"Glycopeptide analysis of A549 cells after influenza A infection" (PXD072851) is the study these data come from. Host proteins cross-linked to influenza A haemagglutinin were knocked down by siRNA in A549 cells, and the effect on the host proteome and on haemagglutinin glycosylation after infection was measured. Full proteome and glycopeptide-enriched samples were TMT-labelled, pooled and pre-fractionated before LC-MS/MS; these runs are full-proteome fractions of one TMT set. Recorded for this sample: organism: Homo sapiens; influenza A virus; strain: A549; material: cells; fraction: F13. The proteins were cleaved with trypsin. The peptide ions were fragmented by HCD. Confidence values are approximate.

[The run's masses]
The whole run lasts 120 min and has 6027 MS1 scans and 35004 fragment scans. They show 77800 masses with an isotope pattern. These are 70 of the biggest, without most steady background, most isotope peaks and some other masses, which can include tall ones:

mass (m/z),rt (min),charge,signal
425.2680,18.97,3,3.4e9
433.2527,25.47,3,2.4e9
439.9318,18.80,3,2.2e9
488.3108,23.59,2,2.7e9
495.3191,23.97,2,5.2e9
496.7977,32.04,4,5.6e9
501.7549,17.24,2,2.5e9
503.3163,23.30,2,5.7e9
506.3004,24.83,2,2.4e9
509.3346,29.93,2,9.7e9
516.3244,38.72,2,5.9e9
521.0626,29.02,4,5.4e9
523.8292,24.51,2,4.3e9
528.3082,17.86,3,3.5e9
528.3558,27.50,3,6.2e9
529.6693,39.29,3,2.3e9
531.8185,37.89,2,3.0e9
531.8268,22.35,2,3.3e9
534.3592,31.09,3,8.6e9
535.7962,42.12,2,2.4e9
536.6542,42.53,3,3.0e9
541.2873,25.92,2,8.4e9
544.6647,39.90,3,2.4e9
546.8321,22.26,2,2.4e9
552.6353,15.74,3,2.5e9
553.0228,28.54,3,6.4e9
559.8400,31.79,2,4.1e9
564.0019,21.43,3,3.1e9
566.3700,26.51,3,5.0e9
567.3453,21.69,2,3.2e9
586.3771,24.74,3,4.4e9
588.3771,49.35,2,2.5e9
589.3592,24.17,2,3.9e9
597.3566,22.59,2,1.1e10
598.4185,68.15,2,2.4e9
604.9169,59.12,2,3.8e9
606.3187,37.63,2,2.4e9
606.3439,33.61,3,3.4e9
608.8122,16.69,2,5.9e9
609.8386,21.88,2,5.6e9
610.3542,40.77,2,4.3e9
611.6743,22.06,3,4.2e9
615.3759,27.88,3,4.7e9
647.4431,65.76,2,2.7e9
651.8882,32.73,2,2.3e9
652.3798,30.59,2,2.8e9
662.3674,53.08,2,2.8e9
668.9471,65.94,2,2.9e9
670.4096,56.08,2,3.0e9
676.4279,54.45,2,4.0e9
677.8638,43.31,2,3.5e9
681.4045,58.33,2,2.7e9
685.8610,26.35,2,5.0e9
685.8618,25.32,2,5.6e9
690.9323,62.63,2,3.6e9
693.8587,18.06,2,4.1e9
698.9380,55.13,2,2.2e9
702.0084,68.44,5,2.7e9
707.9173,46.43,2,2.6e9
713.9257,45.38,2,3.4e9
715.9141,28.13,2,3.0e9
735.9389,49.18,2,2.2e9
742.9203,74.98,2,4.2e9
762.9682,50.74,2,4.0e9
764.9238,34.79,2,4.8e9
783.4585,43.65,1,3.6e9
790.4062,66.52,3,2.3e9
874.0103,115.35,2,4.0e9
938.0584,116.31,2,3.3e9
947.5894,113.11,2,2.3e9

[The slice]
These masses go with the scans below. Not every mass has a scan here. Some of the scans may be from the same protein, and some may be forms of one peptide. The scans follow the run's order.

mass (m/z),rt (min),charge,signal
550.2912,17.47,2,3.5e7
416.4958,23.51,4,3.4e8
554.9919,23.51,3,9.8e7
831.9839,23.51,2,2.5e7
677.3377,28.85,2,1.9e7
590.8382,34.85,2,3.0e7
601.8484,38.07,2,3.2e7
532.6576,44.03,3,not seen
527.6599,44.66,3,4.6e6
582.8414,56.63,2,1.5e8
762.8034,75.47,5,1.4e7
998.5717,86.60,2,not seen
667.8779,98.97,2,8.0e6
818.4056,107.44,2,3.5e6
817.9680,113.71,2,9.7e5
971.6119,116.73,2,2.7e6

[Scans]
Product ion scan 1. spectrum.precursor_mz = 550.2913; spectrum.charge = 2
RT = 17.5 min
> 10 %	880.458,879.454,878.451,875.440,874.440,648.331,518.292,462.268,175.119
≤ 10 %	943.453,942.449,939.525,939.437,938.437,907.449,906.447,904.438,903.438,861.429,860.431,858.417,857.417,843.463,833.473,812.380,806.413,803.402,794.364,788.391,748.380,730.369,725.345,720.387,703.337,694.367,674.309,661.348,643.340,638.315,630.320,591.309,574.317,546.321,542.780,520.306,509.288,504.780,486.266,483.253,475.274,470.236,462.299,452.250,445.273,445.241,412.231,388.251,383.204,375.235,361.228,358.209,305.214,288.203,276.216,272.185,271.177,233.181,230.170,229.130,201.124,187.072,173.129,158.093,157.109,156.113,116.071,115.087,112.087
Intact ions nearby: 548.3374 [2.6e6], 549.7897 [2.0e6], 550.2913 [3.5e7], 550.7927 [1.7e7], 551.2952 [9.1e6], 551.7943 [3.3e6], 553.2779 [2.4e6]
Candidates, best first:
1) [+304.2071]-M[+15.9949]GESSLR, probability 0.99
Source protein: SWI/SNF-related matrix-associated actin-dependent regulator of chromatin subfamily A member 1 (SMARCA1, P28370) (or a close relative)
Fragment ions:
112.09	imm(R-NH3)
157.11	y1-H2O
158.09	y1-NH3
175.12	y1
271.18	y2-NH3
288.20	y2
305.21	cleaved tag
358.21	y3-NH3
375.24	y3
445.24	y4-NH3
445.27	b2-CH4SO
452.25	b1
462.27	y4
518.29	prec-CH4SO^2
574.32	b3-CH4SO
591.31	y5
630.32	y6-H2O
638.32	b3
648.33	y6
661.35	b4-CH4SO
725.35	b4
748.38	b5-CH4SO
794.36	b5-H2O
812.38	b5
907.45	b6-H2O

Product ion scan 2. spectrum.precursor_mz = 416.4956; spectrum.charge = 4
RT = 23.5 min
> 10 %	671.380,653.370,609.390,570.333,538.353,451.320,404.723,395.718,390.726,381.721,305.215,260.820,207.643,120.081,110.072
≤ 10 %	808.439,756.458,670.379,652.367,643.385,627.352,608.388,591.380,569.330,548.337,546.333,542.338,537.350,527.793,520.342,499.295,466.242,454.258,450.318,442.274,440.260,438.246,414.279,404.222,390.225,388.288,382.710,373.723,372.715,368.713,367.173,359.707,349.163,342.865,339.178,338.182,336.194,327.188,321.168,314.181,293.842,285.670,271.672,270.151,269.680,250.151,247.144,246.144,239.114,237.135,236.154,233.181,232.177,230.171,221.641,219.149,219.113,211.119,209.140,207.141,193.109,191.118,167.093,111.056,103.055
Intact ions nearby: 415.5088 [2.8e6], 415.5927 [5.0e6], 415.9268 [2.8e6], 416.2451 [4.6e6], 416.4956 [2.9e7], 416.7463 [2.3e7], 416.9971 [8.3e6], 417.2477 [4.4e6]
Candidates, best first:
1) [+304.2071]-HGATHVFASK[+304.2071], probability 0.99
Source protein: SWI/SNF-related matrix-associated actin-dependent regulator of chromatin subfamily A member 1 (SMARCA1, P28370) (or a close relative)
Fragment ions:
110.07	imm(H)
120.08	imm(F)
191.12	int. FA-CO
209.14	int. HV-CO
211.12	int. TH-CO
219.11	int. FA
219.15	int. VF-CO
221.64	b1^2
237.14	int. HV
239.11	int. TH
247.14	int. VF
250.15	b2^2
269.68	y2^2
270.15	b5^3
285.67	b3^2
305.22	cleaved tag
327.19	b4-H2O^2
336.19	b4^2
338.18	int. THV
367.17	int. GATH
395.72	b5-H2O^2
404.72	b5^2
414.28	a1
442.27	b1
451.32	y1
454.26	b6^2
499.30	b2
520.34	y2-H2O
527.79	b7^2
538.35	y2
542.34	a3
570.33	b3
591.38	y3-H2O
609.39	y3
643.39	a4
653.37	b4-H2O
671.38	b4
756.46	y4
808.44	b5

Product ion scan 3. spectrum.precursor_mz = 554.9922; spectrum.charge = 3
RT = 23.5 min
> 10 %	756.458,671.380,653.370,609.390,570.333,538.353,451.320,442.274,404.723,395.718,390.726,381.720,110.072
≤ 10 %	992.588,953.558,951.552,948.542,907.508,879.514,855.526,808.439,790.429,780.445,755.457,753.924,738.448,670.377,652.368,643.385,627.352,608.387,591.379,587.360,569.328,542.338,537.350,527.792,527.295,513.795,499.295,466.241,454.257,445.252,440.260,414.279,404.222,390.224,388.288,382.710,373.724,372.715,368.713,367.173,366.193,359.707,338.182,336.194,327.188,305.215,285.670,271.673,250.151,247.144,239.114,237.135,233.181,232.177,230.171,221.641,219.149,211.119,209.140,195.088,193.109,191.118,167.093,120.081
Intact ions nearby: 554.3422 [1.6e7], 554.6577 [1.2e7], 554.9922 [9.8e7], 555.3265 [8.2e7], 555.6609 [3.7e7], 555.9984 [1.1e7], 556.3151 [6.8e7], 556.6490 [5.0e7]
Same neutral mass as scan 2, at another charge and at about the same time. The peaks in common include scan 2's b5, b5^2, b6^2, b7^2, y1, y2, y3 and y4.
Candidates, best first:
1) [+304.2071]-HGATHVFASK[+304.2071], probability 0.99
Source protein: SWI/SNF-related matrix-associated actin-dependent regulator of chromatin subfamily A member 1 (SMARCA1, P28370) (or a close relative)
Fragment ions:
110.07	imm(H)
120.08	imm(F)
209.14	int. HV-CO
211.12	int. TH-CO
219.15	int. VF-CO
221.64	b1^2
237.14	int. HV
239.11	int. TH
247.14	int. VF
250.15	b2^2
285.67	b3^2
305.22	cleaved tag
327.19	b4-H2O^2
336.19	b4^2
338.18	int. THV
367.17	int. GATH
395.72	b5-H2O^2
404.72	b5^2
414.28	a1
442.27	b1
445.25	b6-H2O^2
451.32	y1
454.26	b6^2
499.30	b2
527.79	b7^2
538.35	y2
542.34	a3
570.33	b3
591.38	y3-H2O
609.39	y3
643.39	a4
653.37	b4-H2O
671.38	b4
738.45	y4-H2O
756.46	y4
780.45	a5
790.43	b5-H2O
808.44	b5
855.53	y5
879.51	a6
907.51	b6
992.59	y6

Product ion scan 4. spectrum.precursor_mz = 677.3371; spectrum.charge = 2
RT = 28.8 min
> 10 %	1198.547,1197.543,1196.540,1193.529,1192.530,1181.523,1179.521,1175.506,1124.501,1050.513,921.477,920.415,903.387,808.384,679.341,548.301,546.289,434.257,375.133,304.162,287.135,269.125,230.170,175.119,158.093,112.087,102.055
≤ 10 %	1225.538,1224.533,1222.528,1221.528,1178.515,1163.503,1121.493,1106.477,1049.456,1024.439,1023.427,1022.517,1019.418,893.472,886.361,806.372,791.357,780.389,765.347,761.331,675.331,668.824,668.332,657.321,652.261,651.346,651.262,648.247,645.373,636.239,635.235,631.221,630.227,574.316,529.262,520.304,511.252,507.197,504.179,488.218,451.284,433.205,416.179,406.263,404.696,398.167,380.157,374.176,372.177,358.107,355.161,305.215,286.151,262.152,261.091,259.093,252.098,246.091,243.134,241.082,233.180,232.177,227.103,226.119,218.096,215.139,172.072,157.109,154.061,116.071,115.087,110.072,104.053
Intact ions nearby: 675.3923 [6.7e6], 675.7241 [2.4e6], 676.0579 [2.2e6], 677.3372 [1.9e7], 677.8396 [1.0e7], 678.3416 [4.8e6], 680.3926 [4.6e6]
Candidates, best first:
1) [+304.2071]-ENMEIEER, probability 0.99
Source protein: SWI/SNF-related matrix-associated actin-dependent regulator of chromatin subfamily A member 1 (SMARCA1, P28370)
Fragment ions:
102.06	imm(E)
104.05	imm(M)
112.09	imm(R-NH3)
157.11	y1-H2O
158.09	y1-NH3
175.12	y1
215.14	int. EI-CO
218.10	int. NM-CO
241.08	int. EE-H2O
243.13	int. EI
246.09	int. NM
259.09	int. EE
261.09	int. ME
286.15	y2-H2O
287.14	y2-NH3
304.16	y2
305.22	cleaved tag
372.18	int. EIE
374.18	int. MEI
375.13	int. NME
406.26	a1
416.18	y3-NH3
433.21	y3
434.26	b1
488.22	int. NMEI
520.30	a2
529.26	y4-NH3
546.29	y4
548.30	b2
651.35	a3
657.32	y5-H2O
668.33	prec-H2O^2
668.82	prec-NH3^2
675.33	y5
679.34	b3
780.39	a4
791.36	b4-NH3
806.37	y6
808.38	b4
893.47	a5
903.39	y7-NH3
920.42	y7
921.48	b5
1022.52	a6
1050.51	b6

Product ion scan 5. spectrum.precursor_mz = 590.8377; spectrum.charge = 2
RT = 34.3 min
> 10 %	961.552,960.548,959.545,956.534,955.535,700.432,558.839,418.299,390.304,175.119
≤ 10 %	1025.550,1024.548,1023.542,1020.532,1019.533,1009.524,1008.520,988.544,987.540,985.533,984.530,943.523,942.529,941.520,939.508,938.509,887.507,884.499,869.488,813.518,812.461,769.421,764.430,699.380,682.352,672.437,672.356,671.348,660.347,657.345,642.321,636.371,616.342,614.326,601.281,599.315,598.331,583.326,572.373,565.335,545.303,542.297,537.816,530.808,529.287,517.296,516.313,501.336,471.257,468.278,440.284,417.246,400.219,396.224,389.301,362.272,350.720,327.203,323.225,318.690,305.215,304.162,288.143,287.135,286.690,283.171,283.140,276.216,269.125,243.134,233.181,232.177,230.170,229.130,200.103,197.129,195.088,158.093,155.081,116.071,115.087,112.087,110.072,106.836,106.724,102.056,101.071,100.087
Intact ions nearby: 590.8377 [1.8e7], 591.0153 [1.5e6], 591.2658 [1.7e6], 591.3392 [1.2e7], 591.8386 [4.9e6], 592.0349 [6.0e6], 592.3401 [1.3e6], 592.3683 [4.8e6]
Candidates, best first:
1) [+304.2071]-IM[+15.9949]AQIER, probability 0.99
Source protein: SWI/SNF-related matrix-associated actin-dependent regulator of chromatin subfamily A member 1 (SMARCA1, P28370) (or a close relative)
Fragment ions:
101.07	imm(Q)
102.06	imm(E)
112.09	imm(R-NH3)
158.09	y1-NH3
175.12	y1
287.14	y2-NH3
304.16	y2
305.22	cleaved tag
390.30	a1
400.22	y3-NH3
417.25	y3
418.30	b1
501.34	b2-CH4SO
545.30	y4
558.84	prec-CH4SO^2
565.34	b2
572.37	b3-CH4SO
598.33	y5-H2O
599.32	y5-NH3
616.34	y5
636.37	b3
699.38	y6-CH4SO
700.43	b4-CH4SO
764.43	b4
813.52	b5-CH4SO
988.54	b6-H2O

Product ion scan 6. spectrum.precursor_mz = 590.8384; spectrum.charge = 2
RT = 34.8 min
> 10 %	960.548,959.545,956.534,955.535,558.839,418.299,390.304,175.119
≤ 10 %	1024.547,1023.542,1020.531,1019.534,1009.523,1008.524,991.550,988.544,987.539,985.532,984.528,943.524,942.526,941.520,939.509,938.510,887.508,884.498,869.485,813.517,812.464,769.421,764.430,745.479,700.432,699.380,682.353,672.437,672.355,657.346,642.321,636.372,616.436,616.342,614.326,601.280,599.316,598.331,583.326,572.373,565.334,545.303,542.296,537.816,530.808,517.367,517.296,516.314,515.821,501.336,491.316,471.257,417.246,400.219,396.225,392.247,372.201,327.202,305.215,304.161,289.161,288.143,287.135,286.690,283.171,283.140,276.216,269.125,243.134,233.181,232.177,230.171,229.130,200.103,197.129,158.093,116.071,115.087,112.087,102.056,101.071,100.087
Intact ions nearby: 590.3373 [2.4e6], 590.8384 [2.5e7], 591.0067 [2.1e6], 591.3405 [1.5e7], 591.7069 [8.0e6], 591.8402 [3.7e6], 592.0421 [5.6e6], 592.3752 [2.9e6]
The same precursor as scan 5. Shared peaks include that scan's b2, b3, b4, y1, y2, y3, y4 and y5.
Candidates, best first:
1) [+304.2071]-IM[+15.9949]AQIER, probability 0.99
Source protein: SWI/SNF-related matrix-associated actin-dependent regulator of chromatin subfamily A member 1 (SMARCA1, P28370) (or a close relative)
Fragment ions:
101.07	imm(Q)
102.06	imm(E)
112.09	imm(R-NH3)
158.09	y1-NH3
175.12	y1
287.14	y2-NH3
304.16	y2
305.22	cleaved tag
390.30	a1
400.22	y3-NH3
417.25	y3
418.30	b1
501.34	b2-CH4SO
545.30	y4
558.84	prec-CH4SO^2
565.33	b2
572.37	b3-CH4SO
598.33	y5-H2O
599.32	y5-NH3
616.34	y5
636.37	b3
699.38	y6-CH4SO
700.43	b4-CH4SO
764.43	b4
813.52	b5-CH4SO
988.54	b6-H2O

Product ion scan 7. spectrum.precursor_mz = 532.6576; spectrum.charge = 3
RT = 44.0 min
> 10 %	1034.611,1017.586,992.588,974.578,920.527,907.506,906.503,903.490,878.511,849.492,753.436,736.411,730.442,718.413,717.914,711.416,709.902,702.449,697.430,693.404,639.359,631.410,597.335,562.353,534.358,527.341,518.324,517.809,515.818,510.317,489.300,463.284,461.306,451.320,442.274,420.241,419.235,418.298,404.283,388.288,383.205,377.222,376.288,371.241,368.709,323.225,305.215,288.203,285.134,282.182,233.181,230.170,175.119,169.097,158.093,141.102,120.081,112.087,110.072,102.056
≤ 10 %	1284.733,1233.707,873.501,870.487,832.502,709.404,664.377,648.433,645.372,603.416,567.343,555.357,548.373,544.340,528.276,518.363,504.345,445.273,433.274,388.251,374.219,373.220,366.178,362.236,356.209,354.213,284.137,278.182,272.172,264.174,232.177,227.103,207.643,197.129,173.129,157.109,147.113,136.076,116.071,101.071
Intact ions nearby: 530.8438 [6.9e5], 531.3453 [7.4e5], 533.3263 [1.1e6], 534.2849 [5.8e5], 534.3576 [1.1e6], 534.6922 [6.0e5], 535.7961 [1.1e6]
Candidates, best first:
1) [+304.2071]-GTVPALPERPVR, probability 0.99
Source protein: Calmodulin-regulated spectrin-associated protein 3 (CAMSAP3, Q9P1Y5)
Fragment ions:
102.06	imm(E)
112.09	imm(R-NH3)
141.10	int. PA-CO
157.11	y1-H2O
158.09	y1-NH3
169.10	int. PA
175.12	y1
197.13	int. VP
227.10	int. PE
264.17	y4^2
282.18	int. PAL
305.22	cleaved tag
354.21	y3-NH3
362.24	b1
368.71	y6-NH3^2
371.24	y3
377.22	y6^2
383.21	int. PER
445.27	b2-H2O
463.28	b2
510.32	y4-NH3
517.81	y9^2
527.34	y4
534.36	a3
544.34	b3-H2O
562.35	b3
567.34	y10^2
639.36	y5-NH3
664.38	int. PALPER
702.45	a5
730.44	b5
736.41	y6-NH3
753.44	y6
849.49	y7-NH3
920.53	y8-NH3
1017.59	y9-NH3
1034.61	y9

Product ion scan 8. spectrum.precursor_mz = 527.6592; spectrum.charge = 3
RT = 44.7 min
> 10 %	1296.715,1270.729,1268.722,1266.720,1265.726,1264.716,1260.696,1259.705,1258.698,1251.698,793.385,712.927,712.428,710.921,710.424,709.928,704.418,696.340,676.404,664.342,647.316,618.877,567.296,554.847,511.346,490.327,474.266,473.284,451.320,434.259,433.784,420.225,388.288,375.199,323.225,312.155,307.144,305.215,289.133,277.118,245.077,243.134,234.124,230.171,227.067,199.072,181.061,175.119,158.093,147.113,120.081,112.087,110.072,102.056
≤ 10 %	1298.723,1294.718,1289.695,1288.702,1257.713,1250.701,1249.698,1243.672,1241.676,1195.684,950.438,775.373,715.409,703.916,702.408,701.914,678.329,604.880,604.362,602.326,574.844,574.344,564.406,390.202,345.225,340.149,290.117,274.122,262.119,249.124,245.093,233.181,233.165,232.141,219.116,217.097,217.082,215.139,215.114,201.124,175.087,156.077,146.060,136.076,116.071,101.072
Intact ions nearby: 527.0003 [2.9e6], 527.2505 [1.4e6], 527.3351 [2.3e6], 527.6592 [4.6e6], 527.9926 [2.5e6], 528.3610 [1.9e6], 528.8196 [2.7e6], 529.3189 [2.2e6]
Candidates, best first:
1) [+304.2071]-EK[+304.2071]LEQLGR, probability 0.90
Source protein: Fibroblast growth factor receptor substrate 2 (FRS2, Q8WU20)
Fragment ions:
101.07	imm(Q)
102.06	imm(E)
112.09	imm(R-NH3)
158.09	y1-NH3
175.12	y1
215.11	y2-NH3
232.14	y2
305.22	cleaved tag
345.23	y3
433.78	b2^2
434.26	b1
473.28	y4
490.33	b3^2
554.85	b4^2
602.33	y5
618.88	b5^2
715.41	y6

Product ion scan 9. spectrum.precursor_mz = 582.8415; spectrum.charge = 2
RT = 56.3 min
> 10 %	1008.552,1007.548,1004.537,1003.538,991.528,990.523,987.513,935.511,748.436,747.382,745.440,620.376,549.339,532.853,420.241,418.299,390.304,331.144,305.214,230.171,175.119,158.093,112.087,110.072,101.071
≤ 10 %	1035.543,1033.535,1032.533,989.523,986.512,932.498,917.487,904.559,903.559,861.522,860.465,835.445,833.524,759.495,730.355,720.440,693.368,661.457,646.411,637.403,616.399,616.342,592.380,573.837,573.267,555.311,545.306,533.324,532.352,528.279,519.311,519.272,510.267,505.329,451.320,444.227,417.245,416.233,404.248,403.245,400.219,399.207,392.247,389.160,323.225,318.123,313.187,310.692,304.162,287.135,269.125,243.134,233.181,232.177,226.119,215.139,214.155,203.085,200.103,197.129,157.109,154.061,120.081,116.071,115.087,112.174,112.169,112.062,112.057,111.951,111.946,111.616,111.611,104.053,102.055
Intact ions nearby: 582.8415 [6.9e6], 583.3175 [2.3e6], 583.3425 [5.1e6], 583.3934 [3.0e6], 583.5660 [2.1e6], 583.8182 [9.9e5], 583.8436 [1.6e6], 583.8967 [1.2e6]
Compared with scan 5, this peptide measures about 15.99 Da lighter. Recurring here: that scan's b1, y1, y2, y3, y4 and y5. Shifted by that mass: that scan's b2 to 549.34, b3 to 620.38, b4 to 748.44.
Candidates, best first:
1) [+304.2071]-IMAQIER, probability 0.99
Source protein: SWI/SNF-related matrix-associated actin-dependent regulator of chromatin subfamily A member 1 (SMARCA1, P28370) (or a close relative)
Fragment ions:
101.07	imm(Q)
102.06	imm(E)
104.05	imm(M)
112.09	imm(R-NH3)
157.11	y1-H2O
158.09	y1-NH3
175.12	y1
287.14	y2-NH3
304.16	y2
305.21	cleaved tag
313.19	int. AQI
331.14	int. MAQ
390.30	a1
400.22	y3-NH3
417.25	y3
418.30	b1
444.23	int. MAQI
528.28	y4-NH3
545.31	y4
549.34	b2
573.84	prec-H2O^2
592.38	a3
616.34	y5
620.38	b3
720.44	a4
730.36	y6-NH3
747.38	y6
748.44	b4
833.52	a5
861.52	b5
Looks chimeric with: [+304.2071]-DILIAC[+57.0215]R, charge 2, m/z 582.84; its peaks: y4 519.27, b2 533.32, b3 646.41, y6 745.44, b4 759.50

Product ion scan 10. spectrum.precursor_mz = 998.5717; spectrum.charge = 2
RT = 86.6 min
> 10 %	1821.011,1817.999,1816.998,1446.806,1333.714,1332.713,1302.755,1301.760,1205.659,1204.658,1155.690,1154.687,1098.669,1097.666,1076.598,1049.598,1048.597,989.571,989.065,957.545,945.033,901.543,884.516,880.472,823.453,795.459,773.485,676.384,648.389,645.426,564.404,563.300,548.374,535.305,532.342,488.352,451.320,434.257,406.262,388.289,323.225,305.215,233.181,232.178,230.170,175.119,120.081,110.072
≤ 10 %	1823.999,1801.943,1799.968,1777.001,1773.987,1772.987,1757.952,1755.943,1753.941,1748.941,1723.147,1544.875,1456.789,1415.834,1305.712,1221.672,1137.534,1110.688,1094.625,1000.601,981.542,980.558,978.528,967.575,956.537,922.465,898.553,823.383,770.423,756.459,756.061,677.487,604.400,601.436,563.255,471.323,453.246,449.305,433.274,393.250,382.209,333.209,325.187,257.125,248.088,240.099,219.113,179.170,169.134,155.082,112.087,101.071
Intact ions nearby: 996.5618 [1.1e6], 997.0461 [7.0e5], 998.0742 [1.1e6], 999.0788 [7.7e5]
Candidates, best first: no confident match

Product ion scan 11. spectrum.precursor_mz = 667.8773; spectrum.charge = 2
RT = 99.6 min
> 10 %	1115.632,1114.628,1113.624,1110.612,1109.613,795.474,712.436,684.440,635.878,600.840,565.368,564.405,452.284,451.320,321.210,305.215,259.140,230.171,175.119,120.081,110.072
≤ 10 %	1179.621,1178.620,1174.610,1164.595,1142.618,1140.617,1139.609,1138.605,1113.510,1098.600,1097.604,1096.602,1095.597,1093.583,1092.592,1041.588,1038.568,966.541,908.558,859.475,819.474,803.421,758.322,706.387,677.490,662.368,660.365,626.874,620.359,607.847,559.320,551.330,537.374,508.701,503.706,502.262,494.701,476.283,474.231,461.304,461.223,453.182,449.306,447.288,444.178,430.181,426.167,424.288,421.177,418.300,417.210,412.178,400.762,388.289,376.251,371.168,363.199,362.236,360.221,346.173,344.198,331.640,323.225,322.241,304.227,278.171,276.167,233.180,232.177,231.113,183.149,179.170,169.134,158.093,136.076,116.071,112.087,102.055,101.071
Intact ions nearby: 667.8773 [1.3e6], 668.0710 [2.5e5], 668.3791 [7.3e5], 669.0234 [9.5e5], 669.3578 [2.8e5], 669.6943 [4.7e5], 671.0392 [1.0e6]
Candidates, best first:
1) [+304.2071]-FIFM[+15.9949]LSTR, probability 0.99
Source protein: SWI/SNF-related matrix-associated actin-dependent regulator of chromatin subfamily A member 1 (SMARCA1, P28370)
Fragment ions:
112.09	imm(R-NH3)
120.08	imm(F)
158.09	y1-NH3
175.12	y1
259.14	y2-NH3
276.17	y2
305.22	cleaved tag
346.17	y3-NH3
363.20	y3
424.29	a1
452.28	b1
476.28	y4
537.37	a2
559.32	y5-CH4SO
565.37	b2
635.88	prec-CH4SO^2
684.44	a3
706.39	y6-CH4SO
712.44	b3
795.47	b4-CH4SO
819.47	y7-CH4SO
859.48	b4
908.56	b5-CH4SO
1142.62	b7-H2O

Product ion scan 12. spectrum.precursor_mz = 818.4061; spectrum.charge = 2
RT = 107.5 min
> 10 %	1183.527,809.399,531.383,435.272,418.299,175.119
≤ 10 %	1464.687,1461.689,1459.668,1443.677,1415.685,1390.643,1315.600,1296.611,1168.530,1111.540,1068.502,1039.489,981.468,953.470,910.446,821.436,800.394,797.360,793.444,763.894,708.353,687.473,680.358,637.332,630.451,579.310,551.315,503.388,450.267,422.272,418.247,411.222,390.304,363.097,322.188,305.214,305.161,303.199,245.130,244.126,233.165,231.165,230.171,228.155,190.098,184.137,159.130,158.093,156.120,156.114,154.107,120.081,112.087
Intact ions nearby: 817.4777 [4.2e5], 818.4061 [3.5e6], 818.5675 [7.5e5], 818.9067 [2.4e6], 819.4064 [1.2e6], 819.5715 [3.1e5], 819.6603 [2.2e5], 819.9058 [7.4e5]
Candidates, best first: unknown

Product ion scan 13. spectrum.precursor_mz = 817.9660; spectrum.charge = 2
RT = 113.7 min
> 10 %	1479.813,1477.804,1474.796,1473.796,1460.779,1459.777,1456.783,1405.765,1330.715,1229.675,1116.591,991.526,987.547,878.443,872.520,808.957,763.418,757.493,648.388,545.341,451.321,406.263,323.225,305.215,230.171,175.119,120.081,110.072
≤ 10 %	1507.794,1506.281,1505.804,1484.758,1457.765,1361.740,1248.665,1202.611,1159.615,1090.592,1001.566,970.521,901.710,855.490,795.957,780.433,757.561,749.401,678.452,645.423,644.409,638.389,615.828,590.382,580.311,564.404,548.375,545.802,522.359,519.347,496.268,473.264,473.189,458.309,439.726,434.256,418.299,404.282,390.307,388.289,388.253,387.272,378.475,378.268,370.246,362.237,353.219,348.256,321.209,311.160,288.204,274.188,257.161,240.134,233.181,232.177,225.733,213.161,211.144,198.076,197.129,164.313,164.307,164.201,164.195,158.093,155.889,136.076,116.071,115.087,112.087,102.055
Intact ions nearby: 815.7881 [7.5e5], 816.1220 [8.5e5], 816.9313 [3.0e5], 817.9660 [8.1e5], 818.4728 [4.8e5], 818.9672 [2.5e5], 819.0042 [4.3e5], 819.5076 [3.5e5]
Candidates, best first:
1) [+304.2071]-TIEDDLVSALVR, probability 0.99
Source protein: Pseudouridylate synthase 1 homolog (PUS1, Q9Y606)
Fragment ions:
102.06	imm(E)
112.09	imm(R-NH3)
158.09	y1-NH3
175.12	y1
213.16	int. LV
257.16	y2-NH3
274.19	y2
305.22	cleaved tag
370.25	y3-NH3
378.27	a1
387.27	y3
406.26	b1
458.31	y4
473.19	int. IEDD
519.35	b2
545.34	y5
644.41	y6
648.39	b3
757.49	y7
763.42	b4
808.96	prec-H2O^2
855.49	y8-NH3
872.52	y8
878.44	b5
970.52	y9-NH3
987.55	y9
991.53	b6
1090.59	b7
1116.59	y10
1159.62	b8-H2O
1229.68	y11
1248.67	b9
1361.74	b10

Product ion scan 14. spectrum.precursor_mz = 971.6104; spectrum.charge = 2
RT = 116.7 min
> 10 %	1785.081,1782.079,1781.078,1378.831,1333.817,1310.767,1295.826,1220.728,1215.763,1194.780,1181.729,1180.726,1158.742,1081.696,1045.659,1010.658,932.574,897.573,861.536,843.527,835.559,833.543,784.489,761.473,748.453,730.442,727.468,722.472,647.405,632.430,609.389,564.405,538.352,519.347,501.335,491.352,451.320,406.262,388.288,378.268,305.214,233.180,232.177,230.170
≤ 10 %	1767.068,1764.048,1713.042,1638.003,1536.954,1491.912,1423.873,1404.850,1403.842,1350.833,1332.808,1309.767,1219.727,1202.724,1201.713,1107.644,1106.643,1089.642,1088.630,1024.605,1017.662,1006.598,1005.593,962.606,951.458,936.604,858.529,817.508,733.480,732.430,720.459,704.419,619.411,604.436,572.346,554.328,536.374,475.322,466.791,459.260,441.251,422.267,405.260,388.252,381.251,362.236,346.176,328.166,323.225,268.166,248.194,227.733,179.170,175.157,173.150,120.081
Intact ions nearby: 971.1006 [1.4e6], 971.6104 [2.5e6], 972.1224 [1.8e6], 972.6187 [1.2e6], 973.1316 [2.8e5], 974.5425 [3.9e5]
Candidates, best first:
1) [+304.2071]-TLQTIALLGYLK[+304.2071], probability 0.90
Source protein: SWI/SNF-related matrix-associated actin-dependent regulator of chromatin subfamily A member 1 (SMARCA1, P28370)
Fragment ions:
305.21	cleaved tag
378.27	a1
406.26	b1
451.32	y1
491.35	a2
501.34	b2-H2O
519.35	b2
564.41	y2
619.41	a3
647.41	b3
720.46	a4
727.47	y3
730.44	b4-H2O
748.45	b4
784.49	y4
833.54	a5
843.53	b5-H2O
861.54	b5
897.57	y5
932.57	b6
962.61	prec-H2O^2
1010.66	y6
1017.66	a7
1045.66	b7
1081.70	y7
1158.74	b8
1194.78	y8
1215.76	b9
1295.83	y9
1350.83	a10
1378.83	b10
1423.87	y10
1491.91	b11

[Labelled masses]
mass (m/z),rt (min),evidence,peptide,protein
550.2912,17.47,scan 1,[+304.2071]-M[+15.9949]GESSLR,SMARCA1 (or a close relative)
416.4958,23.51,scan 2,[+304.2071]-HGATHVFASK[+304.2071],SMARCA1 (or a close relative)
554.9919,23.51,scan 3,[+304.2071]-HGATHVFASK[+304.2071],SMARCA1 (or a close relative)
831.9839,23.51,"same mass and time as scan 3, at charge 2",[+304.2071]-HGATHVFASK[+304.2071],SMARCA1 (or a close relative)
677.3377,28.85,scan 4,[+304.2071]-ENMEIEER,SMARCA1
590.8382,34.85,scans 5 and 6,[+304.2071]-IM[+15.9949]AQIER,SMARCA1 (or a close relative)
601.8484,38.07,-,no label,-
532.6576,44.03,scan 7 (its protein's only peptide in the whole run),[+304.2071]-GTVPALPERPVR,CAMSAP3 (rests on one peptide)
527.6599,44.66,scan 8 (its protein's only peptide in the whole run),[+304.2071]-EK[+304.2071]LEQLGR,FRS2 (rests on one peptide)
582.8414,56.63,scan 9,[+304.2071]-IMAQIER,SMARCA1 (or a close relative)
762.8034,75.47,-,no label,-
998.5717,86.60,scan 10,no label,-
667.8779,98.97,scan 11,[+304.2071]-FIFM[+15.9949]LSTR,SMARCA1
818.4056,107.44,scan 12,no label,-
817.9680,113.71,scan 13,[+304.2071]-TIEDDLVSALVR,PUS1
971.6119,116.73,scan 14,[+304.2071]-TLQTIALLGYLK[+304.2071],SMARCA1

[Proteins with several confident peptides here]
- Scans 1, 2, 3, 4, 5, 6, 9, 11 and 14: 6 peptides of SWI/SNF-related matrix-associated actin-dependent regulator of chromatin subfamily A member 1 (SMARCA1, P28370). These scans cover residues 215-226, 556-563, 659-668, 698-704, 903-909 and 1014-1021 of its 1042 residues. 3 of the peptides could also come from a close relative.